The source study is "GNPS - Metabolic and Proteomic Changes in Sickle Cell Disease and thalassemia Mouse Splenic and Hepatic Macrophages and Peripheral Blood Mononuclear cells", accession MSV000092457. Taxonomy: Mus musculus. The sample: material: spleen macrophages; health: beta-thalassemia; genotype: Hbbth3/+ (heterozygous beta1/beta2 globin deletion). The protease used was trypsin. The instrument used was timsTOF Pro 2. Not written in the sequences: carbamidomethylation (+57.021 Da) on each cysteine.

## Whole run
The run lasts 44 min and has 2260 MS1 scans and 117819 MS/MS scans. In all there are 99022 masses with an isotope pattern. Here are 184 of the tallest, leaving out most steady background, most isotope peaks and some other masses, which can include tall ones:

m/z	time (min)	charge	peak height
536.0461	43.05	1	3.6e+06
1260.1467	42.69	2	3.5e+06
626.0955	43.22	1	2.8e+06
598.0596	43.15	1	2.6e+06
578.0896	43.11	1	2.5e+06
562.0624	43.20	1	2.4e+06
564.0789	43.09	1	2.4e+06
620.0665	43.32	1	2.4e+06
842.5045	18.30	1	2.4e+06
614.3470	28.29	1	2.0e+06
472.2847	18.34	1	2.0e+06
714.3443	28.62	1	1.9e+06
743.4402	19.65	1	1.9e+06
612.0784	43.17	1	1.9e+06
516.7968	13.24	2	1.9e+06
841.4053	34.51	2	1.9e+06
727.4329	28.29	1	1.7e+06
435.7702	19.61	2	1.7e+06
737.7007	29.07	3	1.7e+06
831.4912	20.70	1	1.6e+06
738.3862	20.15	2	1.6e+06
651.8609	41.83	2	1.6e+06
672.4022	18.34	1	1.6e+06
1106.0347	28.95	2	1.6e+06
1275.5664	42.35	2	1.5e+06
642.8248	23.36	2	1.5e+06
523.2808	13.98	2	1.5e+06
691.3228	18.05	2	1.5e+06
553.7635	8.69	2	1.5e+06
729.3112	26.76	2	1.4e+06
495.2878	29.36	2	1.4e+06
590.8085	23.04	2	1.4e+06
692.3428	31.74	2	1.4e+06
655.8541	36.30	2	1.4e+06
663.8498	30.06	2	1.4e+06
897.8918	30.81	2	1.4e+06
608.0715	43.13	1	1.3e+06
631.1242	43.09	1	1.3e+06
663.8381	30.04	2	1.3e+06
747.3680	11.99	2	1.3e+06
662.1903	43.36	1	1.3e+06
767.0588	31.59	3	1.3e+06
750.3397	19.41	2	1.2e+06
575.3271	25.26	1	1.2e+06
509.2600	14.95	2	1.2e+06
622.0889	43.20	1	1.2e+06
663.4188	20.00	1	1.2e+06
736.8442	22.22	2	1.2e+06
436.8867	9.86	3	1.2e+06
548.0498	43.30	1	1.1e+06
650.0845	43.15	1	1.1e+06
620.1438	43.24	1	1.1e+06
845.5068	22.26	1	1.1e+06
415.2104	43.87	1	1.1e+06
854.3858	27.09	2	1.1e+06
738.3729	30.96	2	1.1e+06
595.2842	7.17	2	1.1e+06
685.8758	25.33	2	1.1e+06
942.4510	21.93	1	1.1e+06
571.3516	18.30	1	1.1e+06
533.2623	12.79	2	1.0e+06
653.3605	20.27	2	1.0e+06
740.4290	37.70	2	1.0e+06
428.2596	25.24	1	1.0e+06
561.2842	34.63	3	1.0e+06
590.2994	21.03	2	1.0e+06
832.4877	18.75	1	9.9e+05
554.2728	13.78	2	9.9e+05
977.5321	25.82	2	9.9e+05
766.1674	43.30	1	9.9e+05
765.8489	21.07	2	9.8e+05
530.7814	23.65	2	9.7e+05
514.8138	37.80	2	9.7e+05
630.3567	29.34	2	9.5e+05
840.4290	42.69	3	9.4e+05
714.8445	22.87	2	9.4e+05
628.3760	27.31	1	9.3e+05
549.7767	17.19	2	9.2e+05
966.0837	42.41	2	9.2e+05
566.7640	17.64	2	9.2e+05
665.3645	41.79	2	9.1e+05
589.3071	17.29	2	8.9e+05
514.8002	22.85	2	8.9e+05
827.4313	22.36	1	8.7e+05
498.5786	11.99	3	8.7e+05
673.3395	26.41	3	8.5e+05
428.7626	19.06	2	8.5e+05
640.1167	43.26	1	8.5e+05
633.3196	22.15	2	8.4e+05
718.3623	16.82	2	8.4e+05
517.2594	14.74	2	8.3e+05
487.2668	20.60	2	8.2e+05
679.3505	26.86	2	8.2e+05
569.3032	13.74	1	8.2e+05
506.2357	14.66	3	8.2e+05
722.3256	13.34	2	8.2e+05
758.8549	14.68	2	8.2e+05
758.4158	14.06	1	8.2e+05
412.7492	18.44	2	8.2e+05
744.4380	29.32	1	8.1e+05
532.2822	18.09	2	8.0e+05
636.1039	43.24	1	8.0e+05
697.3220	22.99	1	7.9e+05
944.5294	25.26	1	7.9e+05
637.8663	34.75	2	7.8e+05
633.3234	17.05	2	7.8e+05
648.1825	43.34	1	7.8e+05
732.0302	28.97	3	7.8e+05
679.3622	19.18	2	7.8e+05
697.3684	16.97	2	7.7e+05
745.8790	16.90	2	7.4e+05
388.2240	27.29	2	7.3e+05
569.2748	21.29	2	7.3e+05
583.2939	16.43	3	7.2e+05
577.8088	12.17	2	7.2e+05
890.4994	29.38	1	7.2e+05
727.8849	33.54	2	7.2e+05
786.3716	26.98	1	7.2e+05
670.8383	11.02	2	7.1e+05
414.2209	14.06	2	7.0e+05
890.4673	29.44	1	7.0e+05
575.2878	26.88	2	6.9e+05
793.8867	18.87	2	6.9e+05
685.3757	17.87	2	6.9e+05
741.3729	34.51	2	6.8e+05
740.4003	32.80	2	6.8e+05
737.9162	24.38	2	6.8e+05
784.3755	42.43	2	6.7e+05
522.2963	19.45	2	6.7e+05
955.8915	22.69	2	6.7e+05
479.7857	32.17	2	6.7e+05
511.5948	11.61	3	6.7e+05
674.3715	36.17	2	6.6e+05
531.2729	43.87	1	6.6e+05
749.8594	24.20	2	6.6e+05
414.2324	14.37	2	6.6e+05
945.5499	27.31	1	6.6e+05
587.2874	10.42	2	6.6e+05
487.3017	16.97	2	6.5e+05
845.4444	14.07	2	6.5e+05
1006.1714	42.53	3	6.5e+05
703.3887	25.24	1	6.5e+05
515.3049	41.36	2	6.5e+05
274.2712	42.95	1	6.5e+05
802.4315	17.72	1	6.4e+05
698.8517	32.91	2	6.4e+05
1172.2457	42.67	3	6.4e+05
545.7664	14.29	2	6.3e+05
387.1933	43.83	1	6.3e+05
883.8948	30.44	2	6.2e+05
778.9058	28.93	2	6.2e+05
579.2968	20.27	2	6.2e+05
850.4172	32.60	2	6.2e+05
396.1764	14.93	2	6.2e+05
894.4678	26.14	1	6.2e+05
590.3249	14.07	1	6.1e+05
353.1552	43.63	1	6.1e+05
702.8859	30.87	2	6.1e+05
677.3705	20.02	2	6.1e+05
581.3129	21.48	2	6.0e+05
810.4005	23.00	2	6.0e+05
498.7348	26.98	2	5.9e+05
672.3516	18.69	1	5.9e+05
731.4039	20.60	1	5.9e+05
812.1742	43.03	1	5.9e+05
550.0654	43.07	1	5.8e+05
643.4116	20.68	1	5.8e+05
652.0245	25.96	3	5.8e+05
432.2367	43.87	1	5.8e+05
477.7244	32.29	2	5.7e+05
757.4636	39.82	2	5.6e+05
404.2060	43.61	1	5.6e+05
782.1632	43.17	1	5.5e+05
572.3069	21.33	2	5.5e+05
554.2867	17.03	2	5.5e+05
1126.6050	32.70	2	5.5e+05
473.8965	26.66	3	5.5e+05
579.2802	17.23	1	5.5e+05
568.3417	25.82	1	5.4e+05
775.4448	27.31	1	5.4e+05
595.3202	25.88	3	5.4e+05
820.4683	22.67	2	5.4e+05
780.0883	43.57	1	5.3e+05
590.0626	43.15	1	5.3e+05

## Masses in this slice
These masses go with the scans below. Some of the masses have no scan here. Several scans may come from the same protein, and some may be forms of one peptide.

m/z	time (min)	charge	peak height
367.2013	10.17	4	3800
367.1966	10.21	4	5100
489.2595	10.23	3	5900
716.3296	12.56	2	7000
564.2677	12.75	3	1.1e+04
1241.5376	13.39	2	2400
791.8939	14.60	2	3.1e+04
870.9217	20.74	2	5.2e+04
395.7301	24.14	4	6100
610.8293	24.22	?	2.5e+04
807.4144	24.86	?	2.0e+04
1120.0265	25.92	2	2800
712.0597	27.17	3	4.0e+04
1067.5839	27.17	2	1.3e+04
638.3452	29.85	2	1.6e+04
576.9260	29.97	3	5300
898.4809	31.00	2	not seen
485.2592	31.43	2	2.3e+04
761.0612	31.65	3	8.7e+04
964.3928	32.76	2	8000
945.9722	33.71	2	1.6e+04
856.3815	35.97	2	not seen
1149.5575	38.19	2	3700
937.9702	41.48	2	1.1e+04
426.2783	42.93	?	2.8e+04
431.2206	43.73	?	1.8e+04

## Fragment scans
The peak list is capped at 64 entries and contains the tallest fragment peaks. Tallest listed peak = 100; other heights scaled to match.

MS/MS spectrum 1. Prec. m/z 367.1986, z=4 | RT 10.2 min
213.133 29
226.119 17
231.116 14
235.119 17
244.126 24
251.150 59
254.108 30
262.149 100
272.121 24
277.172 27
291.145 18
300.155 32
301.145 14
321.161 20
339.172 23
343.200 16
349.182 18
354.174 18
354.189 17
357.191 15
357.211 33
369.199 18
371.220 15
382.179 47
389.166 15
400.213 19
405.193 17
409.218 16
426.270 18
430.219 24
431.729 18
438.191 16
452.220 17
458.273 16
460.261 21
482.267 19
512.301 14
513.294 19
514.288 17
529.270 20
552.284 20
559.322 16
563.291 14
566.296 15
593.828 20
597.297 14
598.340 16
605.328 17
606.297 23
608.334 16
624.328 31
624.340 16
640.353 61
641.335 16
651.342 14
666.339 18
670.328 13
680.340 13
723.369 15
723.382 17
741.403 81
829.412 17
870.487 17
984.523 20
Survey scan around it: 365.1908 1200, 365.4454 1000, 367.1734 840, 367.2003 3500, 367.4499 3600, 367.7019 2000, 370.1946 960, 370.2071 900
Peaks accounted for:
a3 244.126
y2 262.149
b3 272.121
internal TQL 343.200
b7-H2O(2+) 354.189
y3-NH3 382.179
b5 482.267
y4 512.301
b6 597.297
y5 640.353
y6-H2O 723.382
y6 741.403
y8 984.523
Best hit: PSSLPDKTQLHSR
Confidence: 99%
Protein: Fermitin family homolog 3 (Fermt3, Q8K1B8)

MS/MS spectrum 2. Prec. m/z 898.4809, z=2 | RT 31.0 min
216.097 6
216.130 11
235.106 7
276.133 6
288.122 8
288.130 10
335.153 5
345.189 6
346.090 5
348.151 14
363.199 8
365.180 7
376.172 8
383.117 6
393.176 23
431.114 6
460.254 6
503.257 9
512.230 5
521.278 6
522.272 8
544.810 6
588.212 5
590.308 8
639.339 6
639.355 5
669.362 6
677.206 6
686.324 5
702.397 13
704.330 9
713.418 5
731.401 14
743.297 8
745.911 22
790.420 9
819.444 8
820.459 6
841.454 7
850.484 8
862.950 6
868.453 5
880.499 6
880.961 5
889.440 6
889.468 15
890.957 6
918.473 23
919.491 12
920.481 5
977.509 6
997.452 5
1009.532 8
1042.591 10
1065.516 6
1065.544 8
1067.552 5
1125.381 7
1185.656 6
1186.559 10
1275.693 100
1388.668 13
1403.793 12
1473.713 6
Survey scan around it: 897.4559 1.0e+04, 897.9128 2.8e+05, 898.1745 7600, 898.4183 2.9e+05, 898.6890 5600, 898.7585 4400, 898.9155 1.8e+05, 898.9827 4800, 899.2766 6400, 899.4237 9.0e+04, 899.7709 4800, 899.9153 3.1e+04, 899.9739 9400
Peaks accounted for:
internal SF 235.106
internal FQ 276.133
b3-H2O 288.130
y2 335.153
a4 365.180
b4 393.176
internal FSKP 460.254
b5-H2O 503.257
b5 521.278
y5 590.308
b12(2+) 639.355
y12(2+) 702.397
b7 731.401
y13(2+) 745.911
y7 790.420
y14(2+) 819.444
y15(2+) 862.950
precursor-H2O(2+) 889.468
y8 918.473
y9 1065.544
y11 1275.693
y12 1403.793
Best hit: ASFSKPLFQTVAAICR
Confidence: 99%
Protein: Fermitin family homolog 3 (Fermt3, Q8K1B8)

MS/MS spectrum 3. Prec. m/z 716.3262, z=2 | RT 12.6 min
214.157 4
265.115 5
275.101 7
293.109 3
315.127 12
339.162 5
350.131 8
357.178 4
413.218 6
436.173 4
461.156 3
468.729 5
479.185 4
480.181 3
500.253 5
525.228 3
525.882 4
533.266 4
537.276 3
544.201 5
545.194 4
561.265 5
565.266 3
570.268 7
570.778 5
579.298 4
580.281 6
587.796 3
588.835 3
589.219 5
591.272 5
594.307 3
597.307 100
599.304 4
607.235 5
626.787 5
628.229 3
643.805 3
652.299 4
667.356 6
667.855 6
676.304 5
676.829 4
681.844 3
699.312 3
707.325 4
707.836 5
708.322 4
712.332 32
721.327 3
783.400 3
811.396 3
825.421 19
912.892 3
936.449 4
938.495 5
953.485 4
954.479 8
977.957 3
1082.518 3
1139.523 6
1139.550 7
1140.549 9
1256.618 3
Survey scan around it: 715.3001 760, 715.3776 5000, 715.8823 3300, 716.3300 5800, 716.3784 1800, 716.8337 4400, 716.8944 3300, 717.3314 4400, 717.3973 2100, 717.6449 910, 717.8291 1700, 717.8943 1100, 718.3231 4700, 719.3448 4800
Peaks accounted for:
a2 265.115
b2-H2O 275.101
b2 293.109
internal GEQ 315.127
b3 350.131
y3 413.218
b4-H2O 461.156
y8-NH3(2+) 468.729
b4 479.185
y4 500.253
y10-H2O(2+) 561.265
y10(2+) 570.268
y5-H2O 579.298
y5-NH3 580.281
b5-H2O 589.219
y5 597.307
b5 607.235
precursor-H2O(2+) 707.325
y6 712.332
y7 825.421
y8-NH3 936.449
y8 953.485
y9 1082.518
y10 1139.550
y10 isotope 1140.549
Best hit: EYGEQIDPSTHR
Confidence: 99%
Protein: Protein canopy homolog 2 (Cnpy2, Q9QXT0)

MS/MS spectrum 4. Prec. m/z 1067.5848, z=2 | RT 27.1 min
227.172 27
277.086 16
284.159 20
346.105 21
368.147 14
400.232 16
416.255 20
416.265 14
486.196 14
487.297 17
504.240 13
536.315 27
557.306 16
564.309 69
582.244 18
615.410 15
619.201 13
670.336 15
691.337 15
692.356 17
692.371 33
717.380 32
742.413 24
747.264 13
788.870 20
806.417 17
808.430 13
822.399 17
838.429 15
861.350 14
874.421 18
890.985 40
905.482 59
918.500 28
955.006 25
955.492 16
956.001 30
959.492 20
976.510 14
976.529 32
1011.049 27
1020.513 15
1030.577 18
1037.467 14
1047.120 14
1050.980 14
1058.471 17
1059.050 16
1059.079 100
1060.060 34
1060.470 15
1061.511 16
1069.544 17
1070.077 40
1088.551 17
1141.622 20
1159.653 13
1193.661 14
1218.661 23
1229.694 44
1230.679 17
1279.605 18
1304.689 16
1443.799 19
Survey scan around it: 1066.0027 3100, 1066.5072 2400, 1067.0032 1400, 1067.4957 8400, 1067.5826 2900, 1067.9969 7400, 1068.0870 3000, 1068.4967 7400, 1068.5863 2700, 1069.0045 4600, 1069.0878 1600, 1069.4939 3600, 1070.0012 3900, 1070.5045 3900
Peaks accounted for:
b2 227.172
y3 416.265
y4 487.297
a5 536.315
b5 564.309
b6 692.371
y6 717.380
b7 806.417
b8 905.482
b9-NH3 959.492
b9 976.529
y18(2+) 1011.049
y9 1030.577
precursor-NH3(2+) 1059.079
y10-NH3 1141.622
y11 1229.694
b12 1304.689
Best hit: ILEAHQNVAQLSLTEAQLR
Confidence: 99%
Protein: Fermitin family homolog 3 (Fermt3, Q8K1B8)

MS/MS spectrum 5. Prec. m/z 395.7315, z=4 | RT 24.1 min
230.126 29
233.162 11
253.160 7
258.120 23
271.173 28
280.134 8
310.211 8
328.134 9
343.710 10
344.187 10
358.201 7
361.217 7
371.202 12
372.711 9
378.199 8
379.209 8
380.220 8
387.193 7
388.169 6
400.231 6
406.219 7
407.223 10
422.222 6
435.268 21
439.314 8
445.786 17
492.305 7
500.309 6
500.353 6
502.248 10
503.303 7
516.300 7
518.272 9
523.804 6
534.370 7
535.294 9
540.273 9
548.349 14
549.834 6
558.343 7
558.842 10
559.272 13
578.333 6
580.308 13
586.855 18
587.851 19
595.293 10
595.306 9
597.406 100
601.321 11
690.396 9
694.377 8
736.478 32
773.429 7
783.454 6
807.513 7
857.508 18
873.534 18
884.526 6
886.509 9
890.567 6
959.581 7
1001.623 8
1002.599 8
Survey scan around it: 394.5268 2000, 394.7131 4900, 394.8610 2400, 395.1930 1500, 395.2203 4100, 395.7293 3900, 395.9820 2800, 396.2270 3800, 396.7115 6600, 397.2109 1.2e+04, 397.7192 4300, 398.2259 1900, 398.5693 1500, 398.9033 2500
Peaks accounted for:
a2 233.162
y2-NH3 271.173
internal PVI 310.211
internal QHR 422.222
y7(2+) 445.786
y4 500.353
y9-NH3(2+) 549.834
y9(2+) 558.343
y9(2+) isotope 558.842
y10-NH3(2+) 578.333
y10(2+) 586.855
y5 597.406
y6-NH3 736.478
y7-NH3 873.534
y7 890.567
Best hit: LFFGPQHRPVILR
Confidence: 90%
Protein: Fermitin family homolog 3 (Fermt3, Q8K1B8)

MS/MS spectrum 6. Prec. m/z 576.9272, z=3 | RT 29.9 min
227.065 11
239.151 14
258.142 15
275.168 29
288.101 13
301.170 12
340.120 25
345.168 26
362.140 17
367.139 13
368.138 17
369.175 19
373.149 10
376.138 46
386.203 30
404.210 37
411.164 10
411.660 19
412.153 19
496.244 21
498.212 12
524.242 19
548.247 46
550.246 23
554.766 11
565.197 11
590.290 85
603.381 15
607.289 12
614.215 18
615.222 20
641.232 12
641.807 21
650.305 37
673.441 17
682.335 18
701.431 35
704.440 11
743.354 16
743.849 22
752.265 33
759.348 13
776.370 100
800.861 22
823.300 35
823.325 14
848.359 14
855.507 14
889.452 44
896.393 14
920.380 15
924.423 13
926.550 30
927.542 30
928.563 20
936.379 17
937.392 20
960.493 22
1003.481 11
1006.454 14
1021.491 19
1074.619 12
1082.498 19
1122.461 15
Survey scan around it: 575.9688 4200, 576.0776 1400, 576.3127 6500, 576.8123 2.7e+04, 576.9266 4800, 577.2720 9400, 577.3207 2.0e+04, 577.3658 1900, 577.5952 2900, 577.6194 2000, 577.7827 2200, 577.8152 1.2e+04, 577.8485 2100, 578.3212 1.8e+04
Peaks accounted for:
b2-NH3 227.065
y2-NH3 258.142
y2 275.168
b6-H2O(2+) 376.138
y3-H2O 386.203
y3 404.210
b7-H2O(2+) 411.660
b7-NH3(2+) 412.153
y4 590.290
b5-H2O 614.215
y10-NH3(2+) 641.807
y10(2+) 650.305
y11(2+) 743.354
y11(2+) isotope 743.849
b6-NH3 752.265
y5-NH3 759.348
y5 776.370
y12(2+) 800.861
b7-NH3 823.300
y6 889.452
b8-NH3 936.379
y7 960.493
b9-NH3 1122.461
Best hit: QDWSDHAIWWEQK
Confidence: 99%
Protein: Fermitin family homolog 3 (Fermt3, Q8K1B8)

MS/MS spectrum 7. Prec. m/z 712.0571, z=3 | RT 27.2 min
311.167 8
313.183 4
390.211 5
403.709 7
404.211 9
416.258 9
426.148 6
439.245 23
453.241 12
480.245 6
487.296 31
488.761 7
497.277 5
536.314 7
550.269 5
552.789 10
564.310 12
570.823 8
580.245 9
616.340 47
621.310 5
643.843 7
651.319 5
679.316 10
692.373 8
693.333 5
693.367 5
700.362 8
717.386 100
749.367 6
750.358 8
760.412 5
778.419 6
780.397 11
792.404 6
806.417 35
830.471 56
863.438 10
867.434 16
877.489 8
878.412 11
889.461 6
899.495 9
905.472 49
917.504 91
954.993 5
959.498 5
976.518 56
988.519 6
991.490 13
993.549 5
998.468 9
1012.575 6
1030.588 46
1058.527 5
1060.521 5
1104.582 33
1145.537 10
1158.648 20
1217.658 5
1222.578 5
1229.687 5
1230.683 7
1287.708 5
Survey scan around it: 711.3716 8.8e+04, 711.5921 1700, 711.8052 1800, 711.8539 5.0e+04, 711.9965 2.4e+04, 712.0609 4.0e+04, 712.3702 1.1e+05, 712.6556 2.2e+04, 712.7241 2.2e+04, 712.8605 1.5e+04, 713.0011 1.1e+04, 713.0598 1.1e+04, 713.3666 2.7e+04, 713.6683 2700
Same neutral mass as scan 4, at another charge and at about the same time. Recurring here: scan 4's b7, b8, b9, y3, y4, y6, y9 and y11.
Peaks accounted for:
internal AQL 313.183
b7(2+) 403.709
y3 416.258
b8(2+) 453.241
b9-NH3(2+) 480.245
y4 487.296
b9(2+) 488.761
a5 536.314
b10(2+) 552.789
b5 564.310
y10-H2O(2+) 570.823
y5 616.340
b12-H2O(2+) 643.843
b6 692.373
y6-NH3 700.362
y6 717.386
a7 778.419
b7 806.417
y7 830.471
a8 877.489
y8-H2O 899.495
b8 905.472
y8 917.504
b9-NH3 959.498
b9 976.518
y9-H2O 1012.575
y9 1030.588
b10 1104.582
y10 1158.648
b11 1217.658
y11 1229.687
y11 isotope 1230.683
Best hit: ILEAHQNVAQLSLTEAQLR
Confidence: 99%
Protein: Fermitin family homolog 3 (Fermt3, Q8K1B8)

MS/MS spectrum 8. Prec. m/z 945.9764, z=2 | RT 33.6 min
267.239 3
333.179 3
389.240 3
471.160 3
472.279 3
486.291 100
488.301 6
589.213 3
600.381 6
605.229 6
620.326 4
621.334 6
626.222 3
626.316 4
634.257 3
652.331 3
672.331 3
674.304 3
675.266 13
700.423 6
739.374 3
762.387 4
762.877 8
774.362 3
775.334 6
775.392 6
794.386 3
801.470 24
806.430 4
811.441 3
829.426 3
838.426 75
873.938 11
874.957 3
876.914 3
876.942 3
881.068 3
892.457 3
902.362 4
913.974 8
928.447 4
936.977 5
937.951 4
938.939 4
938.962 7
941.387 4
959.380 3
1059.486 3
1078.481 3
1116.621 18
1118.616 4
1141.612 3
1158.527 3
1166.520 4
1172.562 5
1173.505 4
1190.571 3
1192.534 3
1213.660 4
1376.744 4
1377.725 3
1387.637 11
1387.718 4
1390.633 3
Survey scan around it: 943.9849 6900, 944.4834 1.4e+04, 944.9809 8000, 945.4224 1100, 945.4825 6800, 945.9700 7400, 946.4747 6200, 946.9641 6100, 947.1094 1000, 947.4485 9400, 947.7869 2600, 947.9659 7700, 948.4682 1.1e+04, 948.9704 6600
Peaks accounted for:
y3 389.240
y4 486.291
internal PSDM[Oxidation]LD 675.266
y6 700.423
b8 775.334
y7 801.470
y15-CH4SO(2+) 806.430
y15-H2O(2+) 829.426
y15(2+) 838.426
y16(2+) 873.938
precursor-CH4SO(2+) 913.974
precursor-H2O(2+) 936.977
b10-H2O 959.380
y10 1116.621
b12-H2O 1173.505
y12 1376.744
b14-H2O 1387.637
Best hit: GSAPSDM[Oxidation]LDSLTTIPELK
Confidence: 90%
Protein: Fermitin family homolog 3 (Fermt3, Q8K1B8)

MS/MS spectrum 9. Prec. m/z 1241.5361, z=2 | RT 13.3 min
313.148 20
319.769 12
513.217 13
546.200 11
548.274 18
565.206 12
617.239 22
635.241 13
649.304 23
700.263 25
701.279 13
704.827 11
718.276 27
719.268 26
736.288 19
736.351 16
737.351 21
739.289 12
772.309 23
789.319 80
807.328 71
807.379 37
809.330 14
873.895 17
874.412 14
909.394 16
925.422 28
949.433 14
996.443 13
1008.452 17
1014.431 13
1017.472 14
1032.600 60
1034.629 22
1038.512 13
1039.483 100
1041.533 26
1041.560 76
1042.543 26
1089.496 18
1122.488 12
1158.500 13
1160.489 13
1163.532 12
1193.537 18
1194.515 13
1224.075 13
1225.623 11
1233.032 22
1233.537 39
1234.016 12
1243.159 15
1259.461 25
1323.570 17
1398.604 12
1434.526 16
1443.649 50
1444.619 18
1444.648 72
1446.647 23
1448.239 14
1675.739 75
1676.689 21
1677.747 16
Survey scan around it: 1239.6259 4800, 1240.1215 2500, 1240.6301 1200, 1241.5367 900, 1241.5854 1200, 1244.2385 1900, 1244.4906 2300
Peaks accounted for:
b5-H2O 546.200
y5 548.274
b6-H2O 617.239
b6 635.241
y6 649.304
b7-H2O 718.276
b7-NH3 719.268
b7 736.288
y7 736.351
b8-H2O 789.319
b8 807.328
y8 807.379
y17(2+) 873.895
b10-H2O 1014.431
y11 1122.488
b11 1160.489
y12 1193.537
precursor-NH3(2+) 1233.032
precursor-NH3(2+) isotope 1233.537
y16 1675.739
Best hit: SCTQSATAPQQEADAEASTETGNK
Confidence: 90%
Protein: Protein kinase C binding protein 1 (Zmynd8, Q80Y82)

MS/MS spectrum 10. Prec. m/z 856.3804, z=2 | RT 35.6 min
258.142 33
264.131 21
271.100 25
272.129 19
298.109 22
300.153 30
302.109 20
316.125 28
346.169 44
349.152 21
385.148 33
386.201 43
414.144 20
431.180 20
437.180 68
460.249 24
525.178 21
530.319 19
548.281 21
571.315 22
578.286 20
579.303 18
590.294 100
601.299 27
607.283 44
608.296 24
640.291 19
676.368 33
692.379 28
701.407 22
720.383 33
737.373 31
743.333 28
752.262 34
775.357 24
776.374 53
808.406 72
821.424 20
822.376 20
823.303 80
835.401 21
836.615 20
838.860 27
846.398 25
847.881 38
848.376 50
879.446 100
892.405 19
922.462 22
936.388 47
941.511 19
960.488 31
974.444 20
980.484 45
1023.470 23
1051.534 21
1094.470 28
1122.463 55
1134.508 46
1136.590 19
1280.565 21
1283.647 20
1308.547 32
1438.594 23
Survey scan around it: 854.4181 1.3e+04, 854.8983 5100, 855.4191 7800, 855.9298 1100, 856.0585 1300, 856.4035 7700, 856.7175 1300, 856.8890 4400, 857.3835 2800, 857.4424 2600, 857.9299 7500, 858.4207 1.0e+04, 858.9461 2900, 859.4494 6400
Relative to scan 6, this peptide measures about 17.01 Da lighter. Shared peaks include scan 6's y4, y5 and y7.
Peaks accounted for:
y2-NH3 258.142
a3 385.148
y3-H2O 386.201
y4 590.294
b6 752.262
y5 776.374
b7 823.303
b8 936.388
y7 960.488
a9 1094.470
b9 1122.463
b10 1308.547
Best hit: [Gln->pyro-Glu]-QDWSDHAIWWEQK
Confidence: 90%
Protein: Fermitin family homolog 3 (Fermt3, Q8K1B8)

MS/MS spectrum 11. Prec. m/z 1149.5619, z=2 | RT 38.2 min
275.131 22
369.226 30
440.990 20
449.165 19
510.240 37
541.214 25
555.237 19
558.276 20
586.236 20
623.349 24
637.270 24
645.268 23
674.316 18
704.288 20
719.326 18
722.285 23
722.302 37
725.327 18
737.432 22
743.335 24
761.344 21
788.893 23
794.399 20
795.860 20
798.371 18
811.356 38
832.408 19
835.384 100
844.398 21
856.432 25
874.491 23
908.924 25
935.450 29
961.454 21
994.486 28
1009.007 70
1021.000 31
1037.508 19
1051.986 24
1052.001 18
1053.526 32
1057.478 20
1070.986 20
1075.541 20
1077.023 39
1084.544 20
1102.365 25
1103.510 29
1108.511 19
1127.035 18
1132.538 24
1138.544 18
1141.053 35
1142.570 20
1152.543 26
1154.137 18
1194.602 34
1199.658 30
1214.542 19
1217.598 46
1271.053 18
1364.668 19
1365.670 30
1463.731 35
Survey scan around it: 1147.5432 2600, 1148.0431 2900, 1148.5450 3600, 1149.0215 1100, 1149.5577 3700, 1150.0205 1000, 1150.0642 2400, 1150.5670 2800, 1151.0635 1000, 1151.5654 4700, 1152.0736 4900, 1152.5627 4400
Peaks accounted for:
y2 275.131
y12-NH3(2+) 674.316
b7-H2O 704.288
y6 719.326
b7 722.302
y7 832.408
b8 835.384
b11 1138.544
precursor-NH3(2+) 1141.053
y10-H2O 1142.570
y11 1217.598
y12 1364.668
y12 isotope 1365.670
y13 1463.731
Best hit: SPASDTYIVFGEAKIEDLSQQ
Confidence: 85%
Could also be: something else - 15%
Protein: Nascent polypeptide-associated complex subunit alpha (Naca, Q60817)

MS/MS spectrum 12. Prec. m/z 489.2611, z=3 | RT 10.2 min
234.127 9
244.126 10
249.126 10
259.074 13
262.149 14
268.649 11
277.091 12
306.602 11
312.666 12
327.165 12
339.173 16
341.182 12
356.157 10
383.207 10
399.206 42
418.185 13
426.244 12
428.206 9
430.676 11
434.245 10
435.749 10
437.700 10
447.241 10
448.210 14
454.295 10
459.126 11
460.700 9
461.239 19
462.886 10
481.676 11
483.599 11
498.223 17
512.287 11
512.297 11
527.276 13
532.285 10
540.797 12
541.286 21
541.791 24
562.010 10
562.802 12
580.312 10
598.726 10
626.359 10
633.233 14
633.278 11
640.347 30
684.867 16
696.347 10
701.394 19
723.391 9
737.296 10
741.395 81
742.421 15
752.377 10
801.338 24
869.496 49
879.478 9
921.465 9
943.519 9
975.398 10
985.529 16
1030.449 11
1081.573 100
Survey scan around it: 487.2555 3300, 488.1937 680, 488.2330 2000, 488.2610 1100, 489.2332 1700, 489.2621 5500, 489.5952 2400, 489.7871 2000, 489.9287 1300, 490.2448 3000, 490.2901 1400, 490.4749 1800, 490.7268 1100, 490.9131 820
The same neutral mass as scan 1, at another charge and at about the same time. Recurring here: scan 1's y2, y4, y5 and y6.
Peaks accounted for:
a3 244.126
y2 262.149
internal PDK 341.182
y3 399.206
y7-H2O(2+) 426.244
y4 512.297
y9-H2O(2+) 532.285
y9(2+) 541.286
y9(2+) isotope 541.791
y5 640.347
y12(2+) 684.867
y6-H2O 723.391
y6 741.395
y7 869.496
y9 1081.573
Best hit: PSSLPDKTQLHSR
Confidence: 99%
Protein: Fermitin family homolog 3 (Fermt3, Q8K1B8)

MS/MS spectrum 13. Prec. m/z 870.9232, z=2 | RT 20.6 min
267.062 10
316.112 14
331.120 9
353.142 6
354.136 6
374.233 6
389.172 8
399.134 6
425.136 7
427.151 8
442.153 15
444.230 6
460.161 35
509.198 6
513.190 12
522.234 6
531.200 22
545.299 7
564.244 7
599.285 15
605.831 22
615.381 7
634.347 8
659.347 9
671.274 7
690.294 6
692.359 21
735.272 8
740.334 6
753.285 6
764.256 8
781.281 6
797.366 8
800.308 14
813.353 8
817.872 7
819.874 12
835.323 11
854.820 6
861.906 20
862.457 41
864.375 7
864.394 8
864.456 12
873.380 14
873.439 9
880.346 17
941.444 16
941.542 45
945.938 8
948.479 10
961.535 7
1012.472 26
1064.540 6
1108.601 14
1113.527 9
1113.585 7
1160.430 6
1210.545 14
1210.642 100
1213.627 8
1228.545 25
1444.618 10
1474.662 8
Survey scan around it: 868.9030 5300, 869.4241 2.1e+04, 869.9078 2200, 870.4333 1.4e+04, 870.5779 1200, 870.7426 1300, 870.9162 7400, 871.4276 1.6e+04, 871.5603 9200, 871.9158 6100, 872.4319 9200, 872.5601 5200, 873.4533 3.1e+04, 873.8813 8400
Peaks accounted for:
internal DEA 316.112
b3 331.120
y3 374.233
b4-H2O 442.153
b4 460.161
b5-H2O 513.190
b5 531.200
y11(2+) 605.831
y5 615.381
b8 800.308
precursor-H2O(2+) 861.906
b9-NH3 880.346
y8 941.542
y10 1113.585
y11 1210.642
Best hit: SQDEAPGDPTQQLNLK
Confidence: 90%
Protein: Fermitin family homolog 3 (Fermt3, Q8K1B8)

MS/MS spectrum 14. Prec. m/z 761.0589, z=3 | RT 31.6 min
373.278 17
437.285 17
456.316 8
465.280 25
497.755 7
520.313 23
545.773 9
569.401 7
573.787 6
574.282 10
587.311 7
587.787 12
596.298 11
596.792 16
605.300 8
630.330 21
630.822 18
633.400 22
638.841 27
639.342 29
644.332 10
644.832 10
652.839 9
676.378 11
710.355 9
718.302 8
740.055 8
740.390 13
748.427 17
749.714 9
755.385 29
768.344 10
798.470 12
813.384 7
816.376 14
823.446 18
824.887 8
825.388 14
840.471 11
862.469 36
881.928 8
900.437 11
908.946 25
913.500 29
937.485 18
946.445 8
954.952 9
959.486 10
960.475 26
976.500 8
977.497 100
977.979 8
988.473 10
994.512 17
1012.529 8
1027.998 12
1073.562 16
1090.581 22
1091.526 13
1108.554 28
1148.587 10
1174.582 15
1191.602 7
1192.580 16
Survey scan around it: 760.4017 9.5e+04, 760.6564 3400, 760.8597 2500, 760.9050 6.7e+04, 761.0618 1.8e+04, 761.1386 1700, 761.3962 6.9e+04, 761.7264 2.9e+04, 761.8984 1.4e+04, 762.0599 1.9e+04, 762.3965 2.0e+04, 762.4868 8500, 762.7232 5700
Peaks accounted for:
y9(2+) 497.755
y10-H2O(2+) 545.773
y12-NH3(2+) 644.332
y12-NH3(2+) isotope 644.832
y12(2+) 652.839
precursor-NH3(3+) 755.385
y8 937.485
b9-H2O 959.486
b9-NH3 960.475
y9-H2O 976.500
b9 977.497
y9 994.512
y10-NH3 1091.526
y10 1108.554
Best hit: AVLCNQPPPVPNGKVEGSDFR
Confidence: 60%
Could also be: something else - 40%
Protein: CUB and sushi domain-containing protein 1 (Csmd1, Q923L3), if the peptide is right

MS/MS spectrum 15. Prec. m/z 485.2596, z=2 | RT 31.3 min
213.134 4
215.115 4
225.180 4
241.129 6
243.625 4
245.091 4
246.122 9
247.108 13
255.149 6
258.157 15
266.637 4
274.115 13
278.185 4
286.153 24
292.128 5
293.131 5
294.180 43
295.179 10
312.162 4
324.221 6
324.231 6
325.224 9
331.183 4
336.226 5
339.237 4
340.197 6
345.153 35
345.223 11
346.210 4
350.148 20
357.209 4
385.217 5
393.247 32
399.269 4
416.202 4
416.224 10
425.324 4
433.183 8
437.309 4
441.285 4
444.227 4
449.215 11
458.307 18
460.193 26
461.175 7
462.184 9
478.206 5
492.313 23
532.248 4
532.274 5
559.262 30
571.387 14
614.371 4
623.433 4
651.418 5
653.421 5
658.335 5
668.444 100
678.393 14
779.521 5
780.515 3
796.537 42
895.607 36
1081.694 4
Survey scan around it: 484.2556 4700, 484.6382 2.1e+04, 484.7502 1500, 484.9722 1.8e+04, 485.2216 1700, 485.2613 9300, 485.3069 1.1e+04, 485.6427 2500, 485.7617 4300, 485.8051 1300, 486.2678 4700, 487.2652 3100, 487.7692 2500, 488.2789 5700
Peaks accounted for:
b2-H2O 274.115
b2 292.128
y2 294.180
y5-NH3(2+) 331.183
internal VVF 346.210
y3 393.247
internal YWV 449.215
b3-H2O 460.193
b3-NH3 461.175
b3 478.206
y4 492.313
b4-H2O 559.262
b5-H2O 658.335
y5 678.393
Best hit: QYWVVFK
Confidence: 99%
Protein: Fermitin family homolog 3 (Fermt3, Q8K1B8)
Likely also present: LVTGWVKPIIIGR, 3+, precursor 484.64. Ions: y3 345.223, y4 458.307, y5 571.387, y6 668.444, y7 796.537, y8 895.607

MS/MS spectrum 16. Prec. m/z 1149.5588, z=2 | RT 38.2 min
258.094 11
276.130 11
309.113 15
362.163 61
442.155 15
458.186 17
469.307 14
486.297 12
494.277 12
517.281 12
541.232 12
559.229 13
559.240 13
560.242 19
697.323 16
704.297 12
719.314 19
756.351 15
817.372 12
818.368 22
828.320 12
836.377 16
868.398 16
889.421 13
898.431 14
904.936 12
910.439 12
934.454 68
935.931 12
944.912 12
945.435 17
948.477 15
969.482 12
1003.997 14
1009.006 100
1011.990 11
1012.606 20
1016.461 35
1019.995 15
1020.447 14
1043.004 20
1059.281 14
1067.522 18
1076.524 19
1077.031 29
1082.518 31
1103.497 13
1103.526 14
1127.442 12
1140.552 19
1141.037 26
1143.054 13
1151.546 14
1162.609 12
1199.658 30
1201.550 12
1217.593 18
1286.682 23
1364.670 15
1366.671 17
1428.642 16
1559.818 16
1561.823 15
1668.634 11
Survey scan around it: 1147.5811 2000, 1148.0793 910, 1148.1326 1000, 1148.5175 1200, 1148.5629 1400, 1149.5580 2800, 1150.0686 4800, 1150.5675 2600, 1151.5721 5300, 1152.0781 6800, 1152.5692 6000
Same precursor as scan 11 and at about the same time. The peaks in common include scan 11's y6, y11 and y12.
Peaks accounted for:
y3 362.163
b5 458.186
b6-H2O 541.232
b6 559.240
b7-H2O 704.297
y6 719.314
b8-H2O 817.372
b9 934.454
y17-H2O(2+) 969.482
b19-NH3(2+) 1003.997
b20-H2O(2+) 1067.522
b20(2+) 1076.524
b20(2+) isotope 1077.031
precursor-H2O(2+) 1140.552
precursor-NH3(2+) 1141.037
y11 1217.593
y12 1364.670
y14-NH3 1559.818
Best hit: SPASDTYIVFGEAKIEDLSQQ
Confidence: 90%
Protein: Nascent polypeptide-associated complex subunit alpha (Naca, Q60817)

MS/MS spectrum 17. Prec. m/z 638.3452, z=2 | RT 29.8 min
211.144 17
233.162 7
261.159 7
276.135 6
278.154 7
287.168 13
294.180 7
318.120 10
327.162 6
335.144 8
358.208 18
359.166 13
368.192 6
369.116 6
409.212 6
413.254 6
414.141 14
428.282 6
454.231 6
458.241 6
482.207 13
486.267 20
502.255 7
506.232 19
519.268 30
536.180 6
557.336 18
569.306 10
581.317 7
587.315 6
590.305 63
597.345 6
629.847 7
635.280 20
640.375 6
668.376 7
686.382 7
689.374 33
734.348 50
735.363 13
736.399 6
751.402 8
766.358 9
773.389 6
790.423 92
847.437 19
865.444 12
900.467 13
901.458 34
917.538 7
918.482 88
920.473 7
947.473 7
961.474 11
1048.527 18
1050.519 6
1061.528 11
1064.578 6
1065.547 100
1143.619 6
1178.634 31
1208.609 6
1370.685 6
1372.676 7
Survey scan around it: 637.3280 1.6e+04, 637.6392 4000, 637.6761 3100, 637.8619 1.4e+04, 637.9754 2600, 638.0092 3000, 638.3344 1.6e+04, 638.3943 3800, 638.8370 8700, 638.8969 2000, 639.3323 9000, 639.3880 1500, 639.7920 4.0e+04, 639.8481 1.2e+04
Against scan 2, this peptide measures about 520.27 Da lighter. The peaks in common include scan 2's y2, y5, y7, y8 and y9.
Peaks accounted for:
b2 211.144
internal LF-CO 233.162
internal LF 261.159
internal FQ 276.135
y2-NH3 318.120
y2 335.144
b3 358.208
b4 486.267
y4 519.268
b5-H2O 569.306
y10-NH3(2+) 581.317
b5 587.315
y5 590.305
b6-H2O 668.376
b6 686.382
y6 689.374
y7-NH3 773.389
y7 790.423
y8-H2O 900.467
y8-NH3 901.458
y8 918.482
y9-NH3 1048.527
y9 1065.547
y10 1178.634
Best hit: PLFQTVAAICR
Confidence: 99%
Protein: Fermitin family homolog 3 (Fermt3, Q8K1B8)

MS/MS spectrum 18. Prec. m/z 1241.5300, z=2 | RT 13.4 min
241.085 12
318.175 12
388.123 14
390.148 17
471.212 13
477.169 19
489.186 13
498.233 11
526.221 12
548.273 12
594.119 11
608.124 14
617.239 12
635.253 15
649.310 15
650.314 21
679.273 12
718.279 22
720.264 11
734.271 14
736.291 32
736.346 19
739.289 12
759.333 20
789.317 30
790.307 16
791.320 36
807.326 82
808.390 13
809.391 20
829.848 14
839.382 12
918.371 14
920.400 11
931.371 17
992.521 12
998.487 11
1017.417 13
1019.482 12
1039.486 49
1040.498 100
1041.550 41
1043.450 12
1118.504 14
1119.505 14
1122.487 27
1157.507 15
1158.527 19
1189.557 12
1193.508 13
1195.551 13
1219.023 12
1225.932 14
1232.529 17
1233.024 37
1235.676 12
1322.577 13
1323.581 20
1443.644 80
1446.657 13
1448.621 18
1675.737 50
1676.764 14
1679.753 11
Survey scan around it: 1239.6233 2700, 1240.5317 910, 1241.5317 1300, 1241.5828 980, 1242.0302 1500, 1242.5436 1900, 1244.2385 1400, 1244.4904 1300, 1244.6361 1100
Same precursor as scan 9 and at about the same time. Shared peaks include that scan's b6, b7, b8, y5, y6, y7, y11 and y16.
Peaks accounted for:
y3 318.175
b4 477.169
y5 548.273
b6-H2O 617.239
b6 635.253
y6 649.310
b7-H2O 718.279
b7 736.291
y7 736.346
b8-H2O 789.317
b8-NH3 790.307
b8 807.326
y16-NH3(2+) 829.848
y11 1122.487
y12 1193.508
precursor-H2O(2+) 1232.529
precursor-NH3(2+) 1233.024
y13 1322.577
y13 isotope 1323.581
y16 1675.737
Best hit: SCTQSATAPQQEADAEASTETGNK
Confidence: 90%
Protein: Protein kinase C binding protein 1 (Zmynd8, Q80Y82)

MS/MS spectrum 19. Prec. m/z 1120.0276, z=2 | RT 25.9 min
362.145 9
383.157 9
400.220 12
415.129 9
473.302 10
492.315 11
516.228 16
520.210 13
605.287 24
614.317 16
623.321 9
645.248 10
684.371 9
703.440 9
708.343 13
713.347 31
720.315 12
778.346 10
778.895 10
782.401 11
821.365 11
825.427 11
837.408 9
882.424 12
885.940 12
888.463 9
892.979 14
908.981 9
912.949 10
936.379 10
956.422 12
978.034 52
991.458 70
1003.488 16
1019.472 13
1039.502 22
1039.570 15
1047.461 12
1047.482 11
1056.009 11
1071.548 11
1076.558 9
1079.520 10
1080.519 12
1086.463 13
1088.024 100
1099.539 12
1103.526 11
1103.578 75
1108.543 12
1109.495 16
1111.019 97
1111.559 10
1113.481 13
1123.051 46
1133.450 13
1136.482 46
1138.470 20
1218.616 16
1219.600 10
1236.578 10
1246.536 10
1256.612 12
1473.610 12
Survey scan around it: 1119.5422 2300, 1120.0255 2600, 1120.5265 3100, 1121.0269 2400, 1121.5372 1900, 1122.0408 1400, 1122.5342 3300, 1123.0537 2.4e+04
Peaks accounted for:
y4 473.302
b5 605.287
b6 720.315
b7 821.365
y18(2+) 991.458
y10-CH4SO 1039.570
precursor-CH4SO(2+) 1088.024
y10 1103.578
precursor-H2O(2+) 1111.019
b10 1136.482
y11 1218.616
Best hit: EKPSYDTEADPSEGLM[Oxidation]NVLK
Confidence: 90%
Protein: Calcyclin-binding protein (Cacybp, Q9CXW3)

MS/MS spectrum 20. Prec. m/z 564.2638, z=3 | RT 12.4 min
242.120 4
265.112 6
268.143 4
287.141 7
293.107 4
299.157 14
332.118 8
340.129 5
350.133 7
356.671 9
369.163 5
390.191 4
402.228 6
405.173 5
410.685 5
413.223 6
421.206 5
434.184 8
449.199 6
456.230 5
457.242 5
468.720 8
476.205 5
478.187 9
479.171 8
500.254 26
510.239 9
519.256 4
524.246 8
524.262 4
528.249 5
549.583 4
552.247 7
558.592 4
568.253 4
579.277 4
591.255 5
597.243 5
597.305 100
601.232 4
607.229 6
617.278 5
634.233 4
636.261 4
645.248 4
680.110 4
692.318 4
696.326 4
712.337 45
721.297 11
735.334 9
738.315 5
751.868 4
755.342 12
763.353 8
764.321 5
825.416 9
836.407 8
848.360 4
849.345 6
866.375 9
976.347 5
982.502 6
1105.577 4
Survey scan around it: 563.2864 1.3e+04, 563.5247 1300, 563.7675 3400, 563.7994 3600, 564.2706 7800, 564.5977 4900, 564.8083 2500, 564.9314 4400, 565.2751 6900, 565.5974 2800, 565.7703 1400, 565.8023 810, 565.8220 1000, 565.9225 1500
Against scan 3, this peptide measures about 259.13 Da heavier. The peaks in common include scan 3's y3, y4, y5, y6 and y7. Shifted by that mass: that scan's b2 to 552.247 (b4 here), b4 to 738.315 (b6 here), b5 to 866.375 (b7 here).
Peaks accounted for:
y4-NH3(2+) 242.120
y5(2+) 299.157
internal EYG 350.133
y6(2+) 356.671
y3 413.223
internal KEY 421.206
internal YGEQ 478.187
y4 500.254
b4 552.247
precursor-NH3(3+) 558.592
b5-H2O 591.255
y5 597.305
y6 712.337
b6 738.315
y7 825.416
b7-H2O 848.360
b7-NH3 849.345
b7 866.375
Best hit: MKEYGEQIDPSTHR
Confidence: 99%
Protein: Protein canopy homolog 2 (Cnpy2, Q9QXT0)

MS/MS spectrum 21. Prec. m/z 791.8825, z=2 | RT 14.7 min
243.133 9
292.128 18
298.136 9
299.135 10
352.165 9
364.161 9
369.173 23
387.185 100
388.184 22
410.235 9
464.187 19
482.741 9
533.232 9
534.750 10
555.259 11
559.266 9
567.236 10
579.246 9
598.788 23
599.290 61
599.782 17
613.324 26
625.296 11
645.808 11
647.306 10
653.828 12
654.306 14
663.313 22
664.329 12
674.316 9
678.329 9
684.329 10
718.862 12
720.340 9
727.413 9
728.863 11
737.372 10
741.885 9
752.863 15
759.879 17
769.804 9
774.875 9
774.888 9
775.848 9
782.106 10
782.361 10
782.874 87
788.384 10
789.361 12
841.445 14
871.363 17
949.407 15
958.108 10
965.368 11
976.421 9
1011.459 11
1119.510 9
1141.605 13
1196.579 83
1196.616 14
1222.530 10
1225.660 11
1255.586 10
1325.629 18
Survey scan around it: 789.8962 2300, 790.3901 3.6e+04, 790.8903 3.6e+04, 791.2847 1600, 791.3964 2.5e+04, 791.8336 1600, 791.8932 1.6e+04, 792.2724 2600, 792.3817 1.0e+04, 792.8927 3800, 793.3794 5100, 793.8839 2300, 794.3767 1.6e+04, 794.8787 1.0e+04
Peaks accounted for:
b3-H2O 369.173
b3 387.185
y10(2+) 598.788
y5 613.324
y11-H2O(2+) 654.306
y11(2+) 663.313
y12-NH3(2+) 718.862
precursor-H2O(2+) 782.874
y7 841.445
b7 871.363
y10 1196.579
b10 1222.530
y11 1325.629
Best hit: EKEPEEEVHDLTK
Confidence: 99%
Protein: Fermitin family homolog 3 (Fermt3, Q8K1B8)

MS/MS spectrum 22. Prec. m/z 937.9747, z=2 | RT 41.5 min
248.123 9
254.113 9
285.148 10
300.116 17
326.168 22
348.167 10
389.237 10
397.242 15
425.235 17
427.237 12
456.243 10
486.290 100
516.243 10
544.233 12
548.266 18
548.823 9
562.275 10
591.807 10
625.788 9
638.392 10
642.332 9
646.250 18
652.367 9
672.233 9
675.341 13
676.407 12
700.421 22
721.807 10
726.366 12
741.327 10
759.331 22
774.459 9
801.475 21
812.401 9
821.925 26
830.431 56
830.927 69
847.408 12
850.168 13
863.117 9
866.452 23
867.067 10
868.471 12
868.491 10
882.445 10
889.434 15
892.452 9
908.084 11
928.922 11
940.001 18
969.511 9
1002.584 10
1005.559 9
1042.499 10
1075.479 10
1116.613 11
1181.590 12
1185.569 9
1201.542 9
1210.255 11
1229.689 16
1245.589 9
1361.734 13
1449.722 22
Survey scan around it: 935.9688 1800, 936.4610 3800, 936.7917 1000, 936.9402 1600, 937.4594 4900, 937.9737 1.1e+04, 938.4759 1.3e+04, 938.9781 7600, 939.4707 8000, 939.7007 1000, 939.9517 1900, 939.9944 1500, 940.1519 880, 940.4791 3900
Against scan 8, the neutral mass is about 16.00 Da lighter. Shared peaks include scan 8's y3, y4, y6, y7 and y10. Moved by the same mass, divided by the ion's charge: scan 8's b8 to 759.331, y15(2+) to 830.431.
Peaks accounted for:
internal PSD 300.116
y3 389.237
y4 486.290
b7 646.250
y6 700.421
b8-H2O 741.327
b8 759.331
y7 801.475
y15(2+) 830.431
y15(2+) isotope 830.927
y10 1116.613
y11 1229.689
Best hit: GSAPSDMLDSLTTIPELK
Confidence: 90%
Protein: Fermitin family homolog 3 (Fermt3, Q8K1B8)

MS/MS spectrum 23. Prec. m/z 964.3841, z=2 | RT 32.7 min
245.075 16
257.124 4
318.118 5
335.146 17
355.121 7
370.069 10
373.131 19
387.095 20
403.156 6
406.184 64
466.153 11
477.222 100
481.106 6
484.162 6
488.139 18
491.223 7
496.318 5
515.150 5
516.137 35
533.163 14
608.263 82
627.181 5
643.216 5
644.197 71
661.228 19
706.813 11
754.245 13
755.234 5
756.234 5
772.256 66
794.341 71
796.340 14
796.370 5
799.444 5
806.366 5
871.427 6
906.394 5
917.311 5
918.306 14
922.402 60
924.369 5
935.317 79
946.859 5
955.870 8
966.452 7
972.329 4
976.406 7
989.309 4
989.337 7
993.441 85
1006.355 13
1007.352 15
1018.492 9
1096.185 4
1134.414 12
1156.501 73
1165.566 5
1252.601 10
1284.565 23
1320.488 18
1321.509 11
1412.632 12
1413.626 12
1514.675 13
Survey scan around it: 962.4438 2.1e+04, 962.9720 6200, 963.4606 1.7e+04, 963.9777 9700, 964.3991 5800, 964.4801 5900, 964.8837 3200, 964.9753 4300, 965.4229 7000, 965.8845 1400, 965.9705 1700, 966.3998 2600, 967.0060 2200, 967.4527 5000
Peaks accounted for:
internal DE 245.075
internal QQ 257.124
y2-NH3 318.118
y2 335.146
b3-NH3 370.069
b3 387.095
y3 406.184
y4 477.222
internal QQYA 491.223
b4 516.137
y5 608.263
b5 644.197
y11(2+) 706.813
b6-H2O 754.245
b6-NH3 755.234
b6 772.256
y6 794.341
b7-H2O 917.311
y7 922.402
b7 935.317
precursor-NH3(2+) 955.870
y8-NH3 976.406
b8-NH3 989.337
y8 993.441
b8 1006.355
b8 isotope 1007.352
b9 1134.414
y9 1156.501
y10 1284.565
b10 1320.488
Best hit: CQ[Ammonia-loss]DEQQYAQWMAACR
Confidence: 70%
Could also be: something else - 30%
Protein: Fermitin family homolog 3 (Fermt3, Q8K1B8), if the peptide is right

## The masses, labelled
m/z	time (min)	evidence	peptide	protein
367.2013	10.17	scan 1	PSSLPDKTQLHSR	Fermt3
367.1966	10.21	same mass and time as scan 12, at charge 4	PSSLPDKTQLHSR	Fermt3
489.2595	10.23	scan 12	PSSLPDKTQLHSR	Fermt3
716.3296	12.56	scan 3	EYGEQIDPSTHR	Cnpy2
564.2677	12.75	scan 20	MKEYGEQIDPSTHR	Cnpy2
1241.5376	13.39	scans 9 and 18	SCTQSATAPQQEADAEASTETGNK	Zmynd8
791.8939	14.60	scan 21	EKEPEEEVHDLTK	Fermt3
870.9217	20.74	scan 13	SQDEAPGDPTQQLNLK	Fermt3
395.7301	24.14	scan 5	LFFGPQHRPVILR	Fermt3
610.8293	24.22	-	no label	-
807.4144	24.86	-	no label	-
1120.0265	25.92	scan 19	EKPSYDTEADPSEGLM[Oxidation]NVLK	Cacybp
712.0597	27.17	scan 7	ILEAHQNVAQLSLTEAQLR	Fermt3
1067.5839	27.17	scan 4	ILEAHQNVAQLSLTEAQLR	Fermt3
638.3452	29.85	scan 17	PLFQTVAAICR	Fermt3
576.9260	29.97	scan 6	QDWSDHAIWWEQK	Fermt3
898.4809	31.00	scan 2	ASFSKPLFQTVAAICR	Fermt3
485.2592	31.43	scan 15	QYWVVFK	Fermt3
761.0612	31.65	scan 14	AVLCNQPPPVPNGKVEGSDFR (uncertain)	Csmd1, if the peptide is right
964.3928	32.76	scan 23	CQ[Ammonia-loss]DEQQYAQWMAACR (uncertain)	Fermt3, if the peptide is right
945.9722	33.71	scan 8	GSAPSDM[Oxidation]LDSLTTIPELK	Fermt3
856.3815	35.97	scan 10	[Gln->pyro-Glu]-QDWSDHAIWWEQK	Fermt3
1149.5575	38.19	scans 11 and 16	SPASDTYIVFGEAKIEDLSQQ	Naca
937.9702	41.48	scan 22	GSAPSDMLDSLTTIPELK	Fermt3
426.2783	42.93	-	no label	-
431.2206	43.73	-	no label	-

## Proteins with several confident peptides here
- Scans 1, 2, 4, 5, 6, 7, 8, 10, 12, 13, 15, 17, 21 and 22: 10 peptides of Fermitin family homolog 3 (Fermt3, Q8K1B8). These scans cover residues 57-69, 91-103, 114-129, 154-166, 216-228, 336-353, 371-377, 386-401 and 522-540 of its 665 residues. Scan 23 may belong here too.
- Scans 3 and 20: 2 peptides of Protein canopy homolog 2 (Cnpy2, Q9QXT0). These scans cover residues 89-102 of its 182 residues.